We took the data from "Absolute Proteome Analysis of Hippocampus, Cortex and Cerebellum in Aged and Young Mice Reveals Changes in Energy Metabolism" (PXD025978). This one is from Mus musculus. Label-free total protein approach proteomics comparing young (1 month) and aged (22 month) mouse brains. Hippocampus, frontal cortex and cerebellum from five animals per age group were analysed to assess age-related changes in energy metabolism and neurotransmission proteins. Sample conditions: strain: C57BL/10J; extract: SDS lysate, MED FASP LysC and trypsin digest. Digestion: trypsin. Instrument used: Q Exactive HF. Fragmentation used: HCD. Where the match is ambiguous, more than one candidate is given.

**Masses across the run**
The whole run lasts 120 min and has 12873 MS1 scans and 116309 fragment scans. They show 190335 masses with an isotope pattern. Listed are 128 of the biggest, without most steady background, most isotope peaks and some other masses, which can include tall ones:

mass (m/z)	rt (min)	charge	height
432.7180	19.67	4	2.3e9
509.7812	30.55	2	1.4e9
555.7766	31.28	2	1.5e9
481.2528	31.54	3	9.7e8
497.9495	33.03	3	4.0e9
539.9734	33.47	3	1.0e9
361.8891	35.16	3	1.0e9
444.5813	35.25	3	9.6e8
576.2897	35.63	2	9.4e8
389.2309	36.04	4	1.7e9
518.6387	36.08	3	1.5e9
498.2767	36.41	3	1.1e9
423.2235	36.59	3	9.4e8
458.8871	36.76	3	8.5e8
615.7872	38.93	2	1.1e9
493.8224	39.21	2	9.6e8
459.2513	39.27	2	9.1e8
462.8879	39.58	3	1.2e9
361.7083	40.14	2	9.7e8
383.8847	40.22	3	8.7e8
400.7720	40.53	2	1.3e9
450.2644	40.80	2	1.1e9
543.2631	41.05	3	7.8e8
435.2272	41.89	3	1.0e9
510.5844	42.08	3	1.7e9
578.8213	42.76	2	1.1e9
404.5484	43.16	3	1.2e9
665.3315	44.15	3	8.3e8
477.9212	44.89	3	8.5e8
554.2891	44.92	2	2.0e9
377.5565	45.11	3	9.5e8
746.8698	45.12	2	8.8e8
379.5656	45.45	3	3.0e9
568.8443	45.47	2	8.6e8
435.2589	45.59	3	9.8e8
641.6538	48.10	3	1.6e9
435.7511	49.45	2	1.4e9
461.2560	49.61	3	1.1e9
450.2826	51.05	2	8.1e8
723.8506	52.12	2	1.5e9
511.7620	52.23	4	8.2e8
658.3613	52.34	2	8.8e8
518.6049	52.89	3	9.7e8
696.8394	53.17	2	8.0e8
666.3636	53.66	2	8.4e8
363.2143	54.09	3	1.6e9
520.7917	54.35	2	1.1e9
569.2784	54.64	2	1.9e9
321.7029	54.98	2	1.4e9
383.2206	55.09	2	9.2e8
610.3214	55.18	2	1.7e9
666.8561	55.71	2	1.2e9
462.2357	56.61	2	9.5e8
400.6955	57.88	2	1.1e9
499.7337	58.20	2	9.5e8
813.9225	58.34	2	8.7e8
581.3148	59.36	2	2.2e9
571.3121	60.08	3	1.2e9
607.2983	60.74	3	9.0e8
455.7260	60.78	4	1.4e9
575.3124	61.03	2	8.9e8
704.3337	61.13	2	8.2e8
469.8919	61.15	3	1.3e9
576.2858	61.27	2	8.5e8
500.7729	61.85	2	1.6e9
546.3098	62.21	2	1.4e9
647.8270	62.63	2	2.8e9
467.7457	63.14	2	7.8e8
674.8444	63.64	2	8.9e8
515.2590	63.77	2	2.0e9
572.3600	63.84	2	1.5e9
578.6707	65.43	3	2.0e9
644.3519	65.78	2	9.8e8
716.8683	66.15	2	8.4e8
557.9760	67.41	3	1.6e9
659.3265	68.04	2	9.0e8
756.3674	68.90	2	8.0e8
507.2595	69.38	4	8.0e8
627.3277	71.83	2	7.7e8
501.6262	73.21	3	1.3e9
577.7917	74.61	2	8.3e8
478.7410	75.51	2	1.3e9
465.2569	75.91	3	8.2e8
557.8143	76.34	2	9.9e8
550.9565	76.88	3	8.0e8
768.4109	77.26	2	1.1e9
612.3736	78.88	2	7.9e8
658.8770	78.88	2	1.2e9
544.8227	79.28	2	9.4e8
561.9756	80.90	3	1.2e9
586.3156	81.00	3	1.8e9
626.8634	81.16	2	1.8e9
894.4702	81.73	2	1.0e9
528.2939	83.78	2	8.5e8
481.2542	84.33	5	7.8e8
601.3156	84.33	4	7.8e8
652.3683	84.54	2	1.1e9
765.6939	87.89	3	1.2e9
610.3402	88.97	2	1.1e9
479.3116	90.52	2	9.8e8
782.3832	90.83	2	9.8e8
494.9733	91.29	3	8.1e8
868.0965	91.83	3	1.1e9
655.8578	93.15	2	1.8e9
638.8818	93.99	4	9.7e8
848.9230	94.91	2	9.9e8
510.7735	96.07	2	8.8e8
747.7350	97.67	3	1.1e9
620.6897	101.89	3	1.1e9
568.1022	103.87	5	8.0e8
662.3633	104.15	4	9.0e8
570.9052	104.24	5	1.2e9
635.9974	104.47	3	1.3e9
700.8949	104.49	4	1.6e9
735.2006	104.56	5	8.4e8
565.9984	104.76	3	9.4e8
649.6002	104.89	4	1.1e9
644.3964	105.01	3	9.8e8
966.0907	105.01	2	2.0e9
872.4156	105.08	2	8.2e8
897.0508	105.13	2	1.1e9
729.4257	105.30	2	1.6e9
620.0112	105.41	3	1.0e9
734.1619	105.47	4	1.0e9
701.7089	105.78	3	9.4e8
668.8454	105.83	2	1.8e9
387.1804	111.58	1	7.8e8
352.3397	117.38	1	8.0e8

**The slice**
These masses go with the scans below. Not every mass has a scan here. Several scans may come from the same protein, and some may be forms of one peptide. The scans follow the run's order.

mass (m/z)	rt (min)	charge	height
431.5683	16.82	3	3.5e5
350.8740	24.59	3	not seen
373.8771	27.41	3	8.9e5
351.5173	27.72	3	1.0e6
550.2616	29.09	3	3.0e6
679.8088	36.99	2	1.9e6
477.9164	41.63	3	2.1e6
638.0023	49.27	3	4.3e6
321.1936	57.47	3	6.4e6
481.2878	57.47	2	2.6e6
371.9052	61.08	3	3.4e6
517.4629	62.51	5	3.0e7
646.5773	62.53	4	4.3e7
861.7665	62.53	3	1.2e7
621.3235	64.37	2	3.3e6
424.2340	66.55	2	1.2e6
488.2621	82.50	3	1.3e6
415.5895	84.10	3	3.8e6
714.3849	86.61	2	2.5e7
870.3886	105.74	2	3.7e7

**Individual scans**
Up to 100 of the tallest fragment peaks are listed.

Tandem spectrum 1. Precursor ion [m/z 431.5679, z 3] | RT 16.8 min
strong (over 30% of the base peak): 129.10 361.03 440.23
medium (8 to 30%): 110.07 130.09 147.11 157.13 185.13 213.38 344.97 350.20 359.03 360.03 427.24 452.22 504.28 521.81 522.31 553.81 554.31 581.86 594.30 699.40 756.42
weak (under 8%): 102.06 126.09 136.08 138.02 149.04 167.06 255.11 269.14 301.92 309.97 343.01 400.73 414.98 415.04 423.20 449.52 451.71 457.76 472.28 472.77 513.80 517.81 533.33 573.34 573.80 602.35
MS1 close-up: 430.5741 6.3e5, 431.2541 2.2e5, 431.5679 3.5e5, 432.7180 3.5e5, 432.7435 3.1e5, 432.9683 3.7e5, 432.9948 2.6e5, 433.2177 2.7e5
Matched peaks:
m/z 147.11: y1 +K
m/z 602.35: y5
m/z 699.40: y6 +P
m/z 350.20: y6(2+)
m/z 756.42: y7 +G
m/z 427.24: y8(2+) +P
m/z 440.23: b4
m/z 269.14: b5(2+) +P
m/z 594.30: b6 +G
m/z 573.80: b11(2+)
m/z 129.10: y1-18
m/z 130.09: y1-17
m/z 423.20: b4-17
Best match: RPADPGPARPMK
Estimated probability: 0.90

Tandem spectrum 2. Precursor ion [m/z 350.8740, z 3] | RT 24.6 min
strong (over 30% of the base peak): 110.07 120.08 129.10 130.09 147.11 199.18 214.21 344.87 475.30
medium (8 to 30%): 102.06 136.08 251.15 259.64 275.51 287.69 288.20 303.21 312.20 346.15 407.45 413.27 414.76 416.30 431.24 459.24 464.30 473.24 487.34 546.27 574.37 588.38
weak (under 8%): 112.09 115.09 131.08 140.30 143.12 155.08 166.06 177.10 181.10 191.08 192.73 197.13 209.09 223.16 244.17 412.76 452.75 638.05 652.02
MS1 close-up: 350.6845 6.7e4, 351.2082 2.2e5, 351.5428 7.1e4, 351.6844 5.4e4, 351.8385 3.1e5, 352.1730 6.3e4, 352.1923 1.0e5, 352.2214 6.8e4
Matched peaks:
m/z 147.11: y1 +K
m/z 303.21: y2 +R
m/z 416.30: y3 +L
m/z 487.34: y4 +A
m/z 244.17: y4(2+)
m/z 574.37: y5 +S
m/z 287.69: y5(2+)
m/z 412.76: y7(2+) +HI
m/z 275.51: y7(3+)
m/z 452.75: b8(2+)
m/z 129.10: y1-18
m/z 130.09: y1-17
m/z 209.09: b2-18
m/z 346.15: b3-18
m/z 459.24: b4-18
m/z 546.27: b5-18
m/z 102.06: a1
m/z 344.87: precursor-18(3+)
m/z 223.16: int HI-28
m/z 251.15: int HI
m/z 110.07: Imm-H
m/z 112.09: Imm-R-17
Best match: EPHISALRK
Estimated probability: 0.99

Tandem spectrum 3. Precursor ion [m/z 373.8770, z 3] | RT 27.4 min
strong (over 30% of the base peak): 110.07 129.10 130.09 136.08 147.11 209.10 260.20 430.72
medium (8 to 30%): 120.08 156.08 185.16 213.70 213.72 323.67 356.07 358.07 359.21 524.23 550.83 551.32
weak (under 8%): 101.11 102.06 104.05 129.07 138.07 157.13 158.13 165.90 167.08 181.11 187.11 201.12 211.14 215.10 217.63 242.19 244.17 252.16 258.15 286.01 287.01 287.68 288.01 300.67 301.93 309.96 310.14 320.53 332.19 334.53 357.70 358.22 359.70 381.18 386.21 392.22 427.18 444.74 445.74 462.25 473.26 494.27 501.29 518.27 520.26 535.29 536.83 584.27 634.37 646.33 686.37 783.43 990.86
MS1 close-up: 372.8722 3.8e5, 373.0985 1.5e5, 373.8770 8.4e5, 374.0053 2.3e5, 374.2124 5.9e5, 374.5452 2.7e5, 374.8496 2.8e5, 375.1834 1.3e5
Matched peaks:
m/z 147.11: y1 +K
m/z 260.20: y2 +L
m/z 686.37: y6
m/z 783.43: y7 +P
m/z 392.22: y7(2+)
m/z 209.10: b2 +HA
m/z 217.63: b4(2+) +KP
m/z 646.33: b6 +PD
m/z 323.67: b6(2+)
m/z 430.72: b8(2+) +VD
m/z 129.10: y1-18
m/z 130.09: y1-17
m/z 242.19: y2-18
m/z 181.11: a2
m/z 187.11: int DV-28
m/z 215.10: int DV
m/z 310.14: int PPD
m/z 427.18: int PDVD
m/z 524.23: int PPDVD
m/z 101.11: Imm-K
m/z 110.07: Imm-H
Best match: HAKPPDVDLK
Estimated probability: 0.99

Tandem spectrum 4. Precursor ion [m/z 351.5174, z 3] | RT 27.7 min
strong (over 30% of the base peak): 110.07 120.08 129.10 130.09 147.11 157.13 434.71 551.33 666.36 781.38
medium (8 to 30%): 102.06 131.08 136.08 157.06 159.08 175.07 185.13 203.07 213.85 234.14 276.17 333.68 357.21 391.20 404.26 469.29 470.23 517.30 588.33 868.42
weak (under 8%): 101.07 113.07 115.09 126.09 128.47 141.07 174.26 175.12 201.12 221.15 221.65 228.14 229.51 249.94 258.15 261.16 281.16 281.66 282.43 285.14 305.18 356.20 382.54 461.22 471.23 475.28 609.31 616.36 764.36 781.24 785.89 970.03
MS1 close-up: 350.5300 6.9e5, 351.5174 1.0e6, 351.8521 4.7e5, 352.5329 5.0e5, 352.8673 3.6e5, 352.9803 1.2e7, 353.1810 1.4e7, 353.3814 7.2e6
Matched peaks:
m/z 147.11: y1 +K
m/z 404.26: y3 +RT
m/z 551.33: y4 +F
m/z 276.17: y4(2+)
m/z 666.36: y5 +D
m/z 333.68: y5(2+)
m/z 781.38: y6 +D
m/z 391.20: y6(2+)
m/z 868.42: y7 +S
m/z 434.71: y7(2+)
m/z 470.23: y8(2+) +A
m/z 185.13: b2 +LA
m/z 129.10: y1-18
m/z 130.09: y1-17
m/z 764.36: y6-17
m/z 461.22: y8-18(2+)
m/z 157.13: a2
m/z 131.08: int AS-28
m/z 141.07: int AS-18
m/z 159.08: int AS
m/z 175.07: int SD-28
m/z 203.07: int SD
m/z 120.08: Imm-F
Best match: LASDDFRTK
Estimated probability: 0.99

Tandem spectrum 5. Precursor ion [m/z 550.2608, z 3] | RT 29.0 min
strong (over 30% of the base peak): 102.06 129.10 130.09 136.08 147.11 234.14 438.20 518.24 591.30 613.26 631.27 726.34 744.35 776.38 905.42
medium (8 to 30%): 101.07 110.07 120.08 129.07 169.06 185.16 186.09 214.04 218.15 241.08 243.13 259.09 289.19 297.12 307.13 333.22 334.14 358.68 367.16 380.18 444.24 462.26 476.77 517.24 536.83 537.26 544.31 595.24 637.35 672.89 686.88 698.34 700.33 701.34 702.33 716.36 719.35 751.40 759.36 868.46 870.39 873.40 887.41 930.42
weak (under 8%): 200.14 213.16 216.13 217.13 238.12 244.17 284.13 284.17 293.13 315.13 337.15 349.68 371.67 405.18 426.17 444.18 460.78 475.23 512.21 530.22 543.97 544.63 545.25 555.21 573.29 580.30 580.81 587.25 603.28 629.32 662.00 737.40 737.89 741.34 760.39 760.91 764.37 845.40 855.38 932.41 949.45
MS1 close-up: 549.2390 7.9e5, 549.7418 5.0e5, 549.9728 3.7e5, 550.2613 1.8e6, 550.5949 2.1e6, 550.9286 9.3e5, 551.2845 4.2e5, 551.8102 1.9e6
Matched peaks:
m/z 147.11: y1 +K
m/z 234.14: y2 +S
m/z 333.22: y3 +V
m/z 462.26: y4 +E
m/z 591.30: y5 +E
m/z 719.35: y6 +Q
m/z 776.38: y7 +G
m/z 905.42: y8 +E
m/z 530.22: b4
m/z 631.27: b5 +T
m/z 744.35: b6 +L
m/z 873.40: b7 +E
m/z 930.42: b8 +G
m/z 129.10: y1-18
m/z 130.09: y1-17
m/z 216.13: y2-18
m/z 444.24: y4-18
m/z 573.29: y5-18
m/z 701.34: y6-18
m/z 702.33: y6-17
m/z 759.36: y7-17
m/z 380.18: y7-17(2+)
m/z 887.41: y8-18
m/z 512.21: b4-18
m/z 613.26: b5-18
m/z 307.13: b5-18(2+)
m/z 726.34: b6-18
m/z 855.38: b7-18
m/z 102.06: a1
m/z 603.28: a5
m/z 716.36: a6
m/z 845.40: a7
m/z 186.09: int GQ
m/z 241.08: int EE-18
m/z 243.13: int LE
m/z 259.09: int EE
m/z 297.12: int EGQ-18
m/z 315.13: int EGQ
m/z 101.07: Imm-Q
Best match: EDRETLEGQEEVSK
Estimated probability: 0.99

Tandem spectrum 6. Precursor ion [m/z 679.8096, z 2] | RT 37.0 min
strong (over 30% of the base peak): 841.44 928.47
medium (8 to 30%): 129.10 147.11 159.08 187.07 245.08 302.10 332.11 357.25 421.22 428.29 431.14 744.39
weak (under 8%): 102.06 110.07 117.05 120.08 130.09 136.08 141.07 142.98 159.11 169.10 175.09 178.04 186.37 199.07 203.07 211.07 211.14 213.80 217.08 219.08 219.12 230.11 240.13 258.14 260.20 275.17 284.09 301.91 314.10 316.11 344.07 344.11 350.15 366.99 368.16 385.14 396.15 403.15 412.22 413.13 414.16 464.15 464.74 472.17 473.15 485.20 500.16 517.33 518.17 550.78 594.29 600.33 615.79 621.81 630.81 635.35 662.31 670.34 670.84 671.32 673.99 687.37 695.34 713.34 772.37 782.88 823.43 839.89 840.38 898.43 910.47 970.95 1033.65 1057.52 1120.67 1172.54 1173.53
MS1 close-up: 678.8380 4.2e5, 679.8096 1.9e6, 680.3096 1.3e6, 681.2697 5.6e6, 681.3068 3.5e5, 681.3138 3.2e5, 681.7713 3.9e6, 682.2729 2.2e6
Matched peaks:
m/z 147.11: y1 +K
m/z 260.20: y2 +L
m/z 357.25: y3 +P
m/z 428.29: y4 +A
m/z 600.33: y6 +GD
m/z 687.37: y7 +S
m/z 744.39: y8 +G
m/z 841.44: y9 +P
m/z 421.22: y9(2+)
m/z 928.47: y10 +S
m/z 464.74: y10(2+)
m/z 1057.52: y11 +E
m/z 1172.54: y12 +D
m/z 187.07: b2 +DA
m/z 302.10: b3 +D
m/z 431.14: b4 +E
m/z 518.17: b5 +S
m/z 129.10: y1-18
m/z 130.09: y1-17
m/z 670.34: y7-17
m/z 823.43: y9-18
m/z 412.22: y9-18(2+)
m/z 910.47: y10-18
m/z 284.09: b3-18
m/z 413.13: b4-18
m/z 500.16: b5-18
m/z 159.08: a2
m/z 403.15: a4
m/z 169.10: int AP
m/z 199.07: int ES-18
m/z 211.14: int PL
m/z 217.08: int ES
m/z 245.08: int DE
m/z 314.10: int DES-18
m/z 316.11: int ADE
m/z 332.11: int DES
m/z 414.16: int PGSGD
m/z 485.20: int PGSGDA
m/z 102.06: Imm-E
Best match: DADESPGSGDAPLK
Estimated probability: 0.99

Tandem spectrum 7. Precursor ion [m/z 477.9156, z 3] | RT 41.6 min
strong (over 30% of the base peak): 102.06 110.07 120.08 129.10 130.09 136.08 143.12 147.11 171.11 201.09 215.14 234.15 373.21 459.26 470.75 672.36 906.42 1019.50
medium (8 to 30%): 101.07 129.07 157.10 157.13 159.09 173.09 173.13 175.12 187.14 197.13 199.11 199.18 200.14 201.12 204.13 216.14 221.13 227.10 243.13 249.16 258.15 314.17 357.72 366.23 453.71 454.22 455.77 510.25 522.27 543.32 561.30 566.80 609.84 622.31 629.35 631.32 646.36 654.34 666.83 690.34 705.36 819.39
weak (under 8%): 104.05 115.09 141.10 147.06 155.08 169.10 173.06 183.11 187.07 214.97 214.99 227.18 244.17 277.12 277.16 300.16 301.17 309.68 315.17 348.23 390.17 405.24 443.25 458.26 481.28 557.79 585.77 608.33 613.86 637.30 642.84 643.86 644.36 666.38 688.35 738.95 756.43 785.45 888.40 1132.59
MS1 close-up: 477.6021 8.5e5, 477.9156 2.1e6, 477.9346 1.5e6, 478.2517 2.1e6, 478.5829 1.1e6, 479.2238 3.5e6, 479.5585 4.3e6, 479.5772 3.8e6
Matched peaks:
m/z 147.11: y1 +K
m/z 561.30: y4 +ERE
m/z 690.34: y5 +E
m/z 819.39: y6 +E
m/z 906.42: y7 +S
m/z 453.71: y7(2+)
m/z 1019.50: y8 +L
m/z 510.25: y8(2+)
m/z 1132.59: y9 +L
m/z 566.80: y9(2+)
m/z 631.32: y10(2+) +E
m/z 666.83: y11(2+) +A
m/z 171.11: b2 +VA
m/z 300.16: b3 +E
m/z 129.10: y1-18
m/z 130.09: y1-17
m/z 258.15: y2-18
m/z 888.40: y7-18
m/z 557.79: y9-18(2+)
m/z 622.31: y10-18(2+)
m/z 143.12: a2
m/z 314.17: int AEL
m/z 443.25: int ELLS
m/z 102.06: Imm-E
Best match: VAELLSEEEREK
Estimated probability: 0.99

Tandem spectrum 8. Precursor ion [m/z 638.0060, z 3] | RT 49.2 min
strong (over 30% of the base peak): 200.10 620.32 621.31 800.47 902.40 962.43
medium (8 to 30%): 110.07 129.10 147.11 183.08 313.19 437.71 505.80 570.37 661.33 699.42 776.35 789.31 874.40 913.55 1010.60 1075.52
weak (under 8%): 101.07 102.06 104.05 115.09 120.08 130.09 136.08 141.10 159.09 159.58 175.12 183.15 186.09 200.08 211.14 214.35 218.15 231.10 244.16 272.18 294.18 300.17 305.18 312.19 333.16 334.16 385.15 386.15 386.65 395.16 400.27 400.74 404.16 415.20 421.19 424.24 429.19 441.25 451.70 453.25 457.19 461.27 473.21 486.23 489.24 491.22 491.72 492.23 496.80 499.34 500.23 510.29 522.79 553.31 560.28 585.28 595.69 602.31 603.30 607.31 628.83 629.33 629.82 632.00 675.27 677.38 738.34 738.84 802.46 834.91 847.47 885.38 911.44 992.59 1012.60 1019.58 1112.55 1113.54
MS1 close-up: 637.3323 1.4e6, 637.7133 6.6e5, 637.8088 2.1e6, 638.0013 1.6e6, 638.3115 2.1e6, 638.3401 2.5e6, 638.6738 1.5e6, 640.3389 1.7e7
Matched peaks:
m/z 147.11: y1 +K
m/z 244.16: y2 +P
m/z 400.27: y3 +R
m/z 499.34: y4 +V
m/z 570.37: y5 +A
m/z 699.42: y6 +E
m/z 800.47: y7 +T
m/z 400.74: y7(2+)
m/z 913.55: y8 +L
m/z 1010.60: y9 +P
m/z 505.80: y9(2+)
m/z 675.27: b6
m/z 789.31: b7 +N
m/z 395.16: b7(2+)
m/z 902.40: b8 +L
m/z 451.70: b8(2+)
m/z 500.23: b9(2+) +P
m/z 834.91: b15(2+)
m/z 129.10: y1-18
m/z 130.09: y1-17
m/z 992.59: y9-18
m/z 496.80: y9-18(2+)
m/z 386.15: b7-18(2+)
m/z 386.65: b7-17(2+)
m/z 885.38: b8-17
m/z 491.22: b9-18(2+)
m/z 491.72: b9-17(2+)
m/z 874.40: a8
m/z 632.00: precursor-18(3+)
m/z 294.18: int PLT-18
m/z 312.19: int PLT
m/z 473.21: int SNRD
m/z 102.06: Imm-E
Best match: SSNRDDNLPLTEAVRPK
Estimated probability: 0.90

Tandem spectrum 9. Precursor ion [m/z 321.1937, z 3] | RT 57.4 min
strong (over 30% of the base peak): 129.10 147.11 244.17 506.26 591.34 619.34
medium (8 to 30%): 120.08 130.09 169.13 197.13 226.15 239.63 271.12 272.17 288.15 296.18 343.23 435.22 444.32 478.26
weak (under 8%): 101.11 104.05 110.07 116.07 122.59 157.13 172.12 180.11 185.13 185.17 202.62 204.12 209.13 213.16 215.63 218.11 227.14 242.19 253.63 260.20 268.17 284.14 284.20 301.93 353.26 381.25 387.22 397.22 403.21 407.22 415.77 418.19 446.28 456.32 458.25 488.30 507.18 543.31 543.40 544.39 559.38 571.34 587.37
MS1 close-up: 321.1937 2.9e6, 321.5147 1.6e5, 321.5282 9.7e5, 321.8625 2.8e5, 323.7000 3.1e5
Matched peaks:
m/z 147.11: y1 +K
m/z 244.17: y2 +P
m/z 122.59: y2(2+)
m/z 343.23: y3 +V
m/z 172.12: y3(2+)
m/z 456.32: y4 +L
m/z 415.77: y7(2+) +RFA
m/z 288.15: b2 +MR
m/z 435.22: b3 +F
m/z 218.11: b3(2+)
m/z 506.26: b4 +A
m/z 253.63: b4(2+)
m/z 619.34: b5 +L
m/z 129.10: y1-18
m/z 130.09: y1-17
m/z 226.15: y2-18
m/z 227.14: y2-17
m/z 271.12: b2-17
m/z 418.19: b3-17
m/z 407.22: a3
m/z 478.26: a4
m/z 591.34: a5
m/z 157.13: int AL-28
m/z 169.13: int VP-28
m/z 185.13: int AL
m/z 185.17: int LV-28
m/z 197.13: int VP
m/z 213.16: int LV
m/z 284.20: int ALV
m/z 381.25: int ALVP
m/z 488.30: int RFAL
m/z 101.11: Imm-K
m/z 104.05: Imm-M
m/z 120.08: Imm-F
Best match: MRFALVPK
Estimated probability: 0.99

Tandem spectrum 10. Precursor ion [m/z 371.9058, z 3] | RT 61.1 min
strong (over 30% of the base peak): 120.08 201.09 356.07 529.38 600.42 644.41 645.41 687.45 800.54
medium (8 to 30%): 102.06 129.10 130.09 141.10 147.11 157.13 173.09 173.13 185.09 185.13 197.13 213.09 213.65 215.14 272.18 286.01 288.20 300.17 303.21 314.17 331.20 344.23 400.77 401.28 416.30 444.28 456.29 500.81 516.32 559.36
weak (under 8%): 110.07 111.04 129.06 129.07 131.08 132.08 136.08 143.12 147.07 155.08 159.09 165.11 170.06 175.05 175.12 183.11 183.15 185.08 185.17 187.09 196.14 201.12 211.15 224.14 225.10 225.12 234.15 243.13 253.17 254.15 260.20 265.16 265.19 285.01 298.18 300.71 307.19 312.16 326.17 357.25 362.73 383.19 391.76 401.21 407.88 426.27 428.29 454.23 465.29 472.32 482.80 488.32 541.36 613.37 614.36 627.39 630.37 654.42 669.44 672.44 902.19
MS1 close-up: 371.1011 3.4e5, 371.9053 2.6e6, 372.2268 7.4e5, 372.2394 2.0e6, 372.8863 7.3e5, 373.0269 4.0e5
Matched peaks:
m/z 147.11: y1 +K
m/z 303.21: y2 +R
m/z 416.30: y3 +I
m/z 529.38: y4 +I
m/z 265.19: y4(2+)
m/z 600.42: y5 +A
m/z 300.71: y5(2+)
m/z 687.45: y6 +S
m/z 344.23: y6(2+)
m/z 800.54: y7 +L
m/z 400.77: y7(2+)
m/z 465.29: y8(2+) +E
m/z 500.81: y9(2+) +A
m/z 185.13: b2 +IA
m/z 314.17: b3 +E
m/z 129.10: y1-18
m/z 130.09: y1-17
m/z 669.44: y6-18
m/z 391.76: y7-18(2+)
m/z 456.29: y8-18(2+)
m/z 157.13: a2
m/z 401.21: int AELS
m/z 102.06: Imm-E
Best match: IAELSAIIRK
Estimated probability: 0.99

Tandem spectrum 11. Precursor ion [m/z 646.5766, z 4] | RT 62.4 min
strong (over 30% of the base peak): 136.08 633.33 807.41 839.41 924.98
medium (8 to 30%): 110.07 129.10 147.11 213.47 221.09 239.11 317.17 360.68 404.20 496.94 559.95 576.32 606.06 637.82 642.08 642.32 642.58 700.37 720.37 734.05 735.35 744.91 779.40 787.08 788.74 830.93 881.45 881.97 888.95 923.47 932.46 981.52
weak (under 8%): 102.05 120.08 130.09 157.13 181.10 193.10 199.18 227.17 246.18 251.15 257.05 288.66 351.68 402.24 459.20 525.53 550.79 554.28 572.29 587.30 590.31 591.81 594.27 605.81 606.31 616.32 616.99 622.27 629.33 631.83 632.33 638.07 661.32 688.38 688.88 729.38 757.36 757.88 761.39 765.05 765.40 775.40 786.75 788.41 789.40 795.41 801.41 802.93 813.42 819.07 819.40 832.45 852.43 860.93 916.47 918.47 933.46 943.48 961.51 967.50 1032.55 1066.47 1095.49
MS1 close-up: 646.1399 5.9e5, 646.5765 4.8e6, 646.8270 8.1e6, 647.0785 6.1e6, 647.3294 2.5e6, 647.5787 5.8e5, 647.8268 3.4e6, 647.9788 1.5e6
Matched peaks:
m/z 147.11: y1 +K
m/z 576.32: y5
m/z 288.66: y5(2+)
m/z 633.33: y6 +G
m/z 317.17: y6(2+)
m/z 720.37: y7 +S
m/z 360.68: y7(2+)
m/z 807.41: y8 +S
m/z 404.20: y8(2+)
m/z 631.83: y12(2+)
m/z 688.38: y13(2+) +L
m/z 744.91: y14(2+) +L
m/z 496.94: y14(3+)
m/z 830.93: y16(2+) +GD
m/z 554.28: y16(3+)
m/z 881.45: y17(2+) +T
m/z 924.98: y18(2+) +S
m/z 616.99: y18(3+)
m/z 981.52: y19(2+) +L
m/z 700.37: y20(3+) +H
m/z 734.05: y21(3+) +T
m/z 550.79: y21(4+)
m/z 788.41: y22(3+) +Y
m/z 605.81: y23(4+) +G
m/z 221.09: b2 +YG
m/z 622.27: b5 +YTH
m/z 735.35: b6 +L
m/z 1095.49: b10
m/z 661.32: b12(2+) +LL
m/z 839.41: b15(2+) +RAE
m/z 559.95: b15(3+)
m/z 888.95: b16(2+) +V
m/z 932.46: b17(2+) +S
m/z 129.10: y1-18
m/z 130.09: y1-17
m/z 616.32: y6-17
m/z 351.68: y7-18(2+)
m/z 916.47: y18-17(2+)
m/z 923.47: b17-18(2+)
m/z 193.10: a2
m/z 594.27: a5
m/z 642.08: precursor-18(4+)
m/z 642.32: precursor-17(4+)
m/z 199.18: int LL-28
m/z 227.17: int LL
m/z 239.11: int TH
m/z 251.15: int HL
m/z 459.20: int GYTH
m/z 102.05: Imm-E
m/z 110.07: Imm-H
m/z 136.08: Imm-Y
m/z 642.58: precursor-17(4+) 13C
m/z 688.88: y13(2+) 13C
m/z 788.74: y22(3+) 13C
Best match: YGYTHLSTGDLLRAEVSSGSERGK
Estimated probability: 0.99

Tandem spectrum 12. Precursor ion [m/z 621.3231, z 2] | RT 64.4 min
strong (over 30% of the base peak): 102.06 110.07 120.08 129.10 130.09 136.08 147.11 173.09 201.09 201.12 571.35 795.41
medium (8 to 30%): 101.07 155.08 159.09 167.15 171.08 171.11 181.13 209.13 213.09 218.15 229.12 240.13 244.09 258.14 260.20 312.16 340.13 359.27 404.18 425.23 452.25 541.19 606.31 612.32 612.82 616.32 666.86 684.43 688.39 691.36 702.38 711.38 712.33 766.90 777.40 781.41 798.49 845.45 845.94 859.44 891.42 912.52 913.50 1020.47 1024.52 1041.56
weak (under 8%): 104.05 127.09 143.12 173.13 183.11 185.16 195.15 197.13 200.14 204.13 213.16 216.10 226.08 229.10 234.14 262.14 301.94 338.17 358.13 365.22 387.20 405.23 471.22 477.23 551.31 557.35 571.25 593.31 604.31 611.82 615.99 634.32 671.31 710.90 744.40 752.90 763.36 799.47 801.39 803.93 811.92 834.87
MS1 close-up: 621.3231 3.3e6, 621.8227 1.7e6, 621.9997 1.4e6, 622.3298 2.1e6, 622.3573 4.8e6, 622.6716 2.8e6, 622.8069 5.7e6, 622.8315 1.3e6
Matched peaks:
m/z 147.11: y1 +K
m/z 260.20: y2 +L
m/z 359.27: y3 +V
m/z 571.35: y5 +PD
m/z 684.43: y6 +L
m/z 798.49: y7 +N
m/z 912.52: y8 +N
m/z 1041.56: y9 +E
m/z 201.09: b2 +AE
m/z 671.31: b6
m/z 129.10: y1-18
m/z 130.09: y1-17
m/z 1024.52: y9-17
m/z 541.19: b5-17
m/z 173.09: a2
m/z 612.32: precursor-18(2+)
m/z 612.82: precursor-17(2+)
m/z 312.16: int PDV
m/z 471.22: int ENNL
m/z 102.06: Imm-E
Best match: AEENNLPDVLK
Estimated probability: 0.99

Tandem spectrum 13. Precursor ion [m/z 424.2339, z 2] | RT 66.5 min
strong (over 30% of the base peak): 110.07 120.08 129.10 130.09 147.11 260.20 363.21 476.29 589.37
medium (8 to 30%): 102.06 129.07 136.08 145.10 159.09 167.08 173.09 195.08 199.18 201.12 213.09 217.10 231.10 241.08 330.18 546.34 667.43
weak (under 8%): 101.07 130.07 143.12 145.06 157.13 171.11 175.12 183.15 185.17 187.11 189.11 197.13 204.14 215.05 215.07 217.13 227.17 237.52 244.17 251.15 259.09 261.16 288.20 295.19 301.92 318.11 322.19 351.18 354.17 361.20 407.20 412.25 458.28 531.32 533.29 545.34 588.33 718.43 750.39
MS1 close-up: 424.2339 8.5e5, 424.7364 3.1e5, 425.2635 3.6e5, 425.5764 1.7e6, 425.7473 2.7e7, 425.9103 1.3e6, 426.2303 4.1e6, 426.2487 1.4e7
Matched peaks:
m/z 147.11: y1 +K
m/z 260.20: y2 +L
m/z 363.21: y3 +C
m/z 476.29: y4 +L
m/z 589.37: y5 +L
m/z 295.19: y5(2+)
m/z 718.43: y6 +E
m/z 259.09: b2 +EE
m/z 129.10: y1-18
m/z 130.09: y1-17
m/z 458.28: y4-18
m/z 241.08: b2-18
m/z 354.17: b3-18
m/z 102.06: a1
m/z 231.10: a2
m/z 189.11: int LC-28
m/z 199.18: int LL-28
m/z 217.10: int LC
m/z 227.17: int LL
m/z 330.18: int LLC
Best match: EELLCLK
Estimated probability: 0.50
Not ruled out: EELICLK [0.50]
The sequence fits with Ile and with Leu.

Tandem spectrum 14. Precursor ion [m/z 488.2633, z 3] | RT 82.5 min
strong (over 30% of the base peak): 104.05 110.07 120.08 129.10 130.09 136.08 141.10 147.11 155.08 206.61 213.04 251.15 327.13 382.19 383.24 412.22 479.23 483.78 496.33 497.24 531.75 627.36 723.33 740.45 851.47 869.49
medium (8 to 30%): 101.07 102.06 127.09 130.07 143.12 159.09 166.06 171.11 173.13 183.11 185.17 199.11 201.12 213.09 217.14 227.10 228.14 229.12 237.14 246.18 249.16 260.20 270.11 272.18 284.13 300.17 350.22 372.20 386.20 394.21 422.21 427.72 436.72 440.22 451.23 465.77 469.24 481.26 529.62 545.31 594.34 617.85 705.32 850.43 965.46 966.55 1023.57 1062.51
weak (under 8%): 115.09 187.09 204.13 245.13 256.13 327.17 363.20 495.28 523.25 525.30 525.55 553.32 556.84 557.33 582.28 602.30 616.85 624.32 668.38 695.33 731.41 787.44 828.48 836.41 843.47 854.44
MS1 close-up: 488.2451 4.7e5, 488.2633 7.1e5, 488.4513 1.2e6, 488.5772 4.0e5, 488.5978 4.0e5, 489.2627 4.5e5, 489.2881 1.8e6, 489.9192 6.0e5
Matched peaks: no assignments
Best match: no reliable match

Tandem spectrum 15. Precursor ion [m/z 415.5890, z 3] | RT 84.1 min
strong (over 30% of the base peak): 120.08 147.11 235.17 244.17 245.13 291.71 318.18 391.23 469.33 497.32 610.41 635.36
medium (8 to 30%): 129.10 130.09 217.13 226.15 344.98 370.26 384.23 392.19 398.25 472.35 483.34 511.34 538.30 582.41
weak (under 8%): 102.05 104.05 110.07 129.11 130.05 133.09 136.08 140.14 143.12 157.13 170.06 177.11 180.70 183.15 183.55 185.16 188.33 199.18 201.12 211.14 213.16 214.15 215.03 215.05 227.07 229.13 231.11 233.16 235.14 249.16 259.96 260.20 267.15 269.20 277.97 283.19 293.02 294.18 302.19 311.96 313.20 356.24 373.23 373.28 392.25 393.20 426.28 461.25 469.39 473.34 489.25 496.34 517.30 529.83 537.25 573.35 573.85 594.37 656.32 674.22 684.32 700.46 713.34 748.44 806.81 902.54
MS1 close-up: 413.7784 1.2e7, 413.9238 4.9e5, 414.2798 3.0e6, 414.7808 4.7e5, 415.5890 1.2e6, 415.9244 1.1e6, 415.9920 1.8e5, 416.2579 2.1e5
Matched peaks:
m/z 147.11: y1 +K
m/z 244.17: y2 +P
m/z 391.23: y3 +F
m/z 538.30: y4 +F
m/z 635.36: y5 +P
m/z 318.18: y5(2+)
m/z 748.44: y6 +L
m/z 573.35: y10(2+)
m/z 313.20: b3 +VGR
m/z 384.23: b4 +A
m/z 497.32: b5 +I
m/z 249.16: b5(2+)
m/z 610.41: b6 +L
m/z 130.09: y1-17
m/z 226.15: y2-18
m/z 129.10: a2
m/z 356.24: a4
m/z 469.33: a5
m/z 582.41: a6
m/z 183.15: int LP-28
m/z 211.14: int LP
m/z 217.13: int PF-28
m/z 245.13: int PF
m/z 398.25: int GRAI
m/z 489.25: int PFFP
m/z 120.08: Imm-F
m/z 129.11: Imm-R
m/z 573.85: y10(2+) 13C
Best match: VGRAILPFFPK
Estimated probability: 0.99

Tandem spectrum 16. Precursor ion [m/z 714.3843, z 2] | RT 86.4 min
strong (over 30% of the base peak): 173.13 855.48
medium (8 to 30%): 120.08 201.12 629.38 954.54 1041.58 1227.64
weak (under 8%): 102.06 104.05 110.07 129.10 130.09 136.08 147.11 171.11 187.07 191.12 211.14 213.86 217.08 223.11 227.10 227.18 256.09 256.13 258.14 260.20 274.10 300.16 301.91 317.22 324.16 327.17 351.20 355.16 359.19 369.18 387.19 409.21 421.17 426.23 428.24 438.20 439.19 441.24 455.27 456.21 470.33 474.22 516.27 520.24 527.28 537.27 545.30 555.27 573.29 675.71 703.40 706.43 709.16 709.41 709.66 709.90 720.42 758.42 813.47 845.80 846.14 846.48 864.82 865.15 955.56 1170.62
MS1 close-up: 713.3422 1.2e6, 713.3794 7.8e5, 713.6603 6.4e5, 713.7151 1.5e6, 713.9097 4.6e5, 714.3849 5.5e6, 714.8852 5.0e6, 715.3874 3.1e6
Matched peaks:
m/z 629.38: y5
m/z 758.42: y6 +E
m/z 855.48: y7 +P
m/z 428.24: y7(2+)
m/z 954.54: y8 +V
m/z 1041.58: y9 +S
m/z 1170.62: y10 +E
m/z 1227.64: y11 +G
m/z 201.12: b2 +SI
m/z 258.14: b3 +G
m/z 387.19: b4 +E
m/z 474.22: b5 +S
m/z 573.29: b6 +V
m/z 369.18: b4-18
m/z 456.21: b5-18
m/z 555.27: b6-18
m/z 173.13: a2
m/z 359.19: a4
m/z 545.30: a6
m/z 171.11: int IG
m/z 187.07: int GE
m/z 217.08: int ES
m/z 227.10: int PE
m/z 227.18: int II
m/z 256.09: int GES-18
m/z 274.10: int GES
m/z 300.16: int IGE
m/z 324.16: int PEP
m/z 706.43: int PEPRII
m/z 102.06: Imm-E
m/z 104.05: Imm-M
Best match: SIGESVPEPRIIM
Estimated probability: 0.99

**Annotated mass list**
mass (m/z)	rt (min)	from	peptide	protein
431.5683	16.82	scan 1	RPADPGPARPMK	Ogfod1
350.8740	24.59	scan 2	EPHISALRK	Ogfod1
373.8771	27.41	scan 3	HAKPPDVDLK	Clgn
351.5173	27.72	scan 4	LASDDFRTK	Krt34 (or a close relative), a contaminant
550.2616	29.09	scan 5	EDRETLEGQEEVSK	Clgn
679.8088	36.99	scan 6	DADESPGSGDAPLK	Clgn
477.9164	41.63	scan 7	VAELLSEEEREK	Jakmip3
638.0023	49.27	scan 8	SSNRDDNLPLTEAVRPK	Syap1
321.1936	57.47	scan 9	MRFALVPK	Syap1
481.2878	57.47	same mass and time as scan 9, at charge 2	MRFALVPK	Syap1
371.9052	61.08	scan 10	IAELSAIIRK	Jakmip3
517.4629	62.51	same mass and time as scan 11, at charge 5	YGYTHLSTGDLLRAEVSSGSERGK	Ak1
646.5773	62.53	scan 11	YGYTHLSTGDLLRAEVSSGSERGK	Ak1
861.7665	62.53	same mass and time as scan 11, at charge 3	YGYTHLSTGDLLRAEVSSGSERGK	Ak1
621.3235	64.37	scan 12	AEENNLPDVLK	Ogfod1
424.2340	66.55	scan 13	EELLCLK (I or L uncertain)	Krt34 (or a close relative), a contaminant
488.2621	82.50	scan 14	unknown	-
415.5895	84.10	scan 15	VGRAILPFFPK	Ace
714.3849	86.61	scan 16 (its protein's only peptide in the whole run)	SIGESVPEPRIIM	Gmppb (rests on one peptide)
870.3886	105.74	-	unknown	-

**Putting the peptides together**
- Scans 1, 2 and 12: 3 peptides of Prolyl 3-hydroxylase OGFOD1 (Ogfod1, Q3U0K8). These scans cover residues 5-16, 109-117 and 332-342 of its 545 residues.
- Scans 3, 5 and 6: 3 peptides of Calmegin (Clgn, P52194). These scans cover residues 209-218, 563-576 and 588-601 of its 611 residues.
- Scans 4 and 13: 2 peptides of Keratin, type I cuticular Ha4 (Krt34, Q9D646), a common contaminant. These scans cover residues 136-144 and 185-191 of its 392 residues. Each could also come from a close relative.
- Scans 7 and 10: 2 peptides of Janus kinase and microtubule-interacting protein 3 (Jakmip3, Q5DTN8). These scans cover residues 299-308 and 759-770 of its 844 residues.
- Scans 8 and 9: 2 peptides of Synapse-associated protein 1 (Syap1, Q9D5V6). These scans cover residues 198-205 and 245-261 of its 365 residues.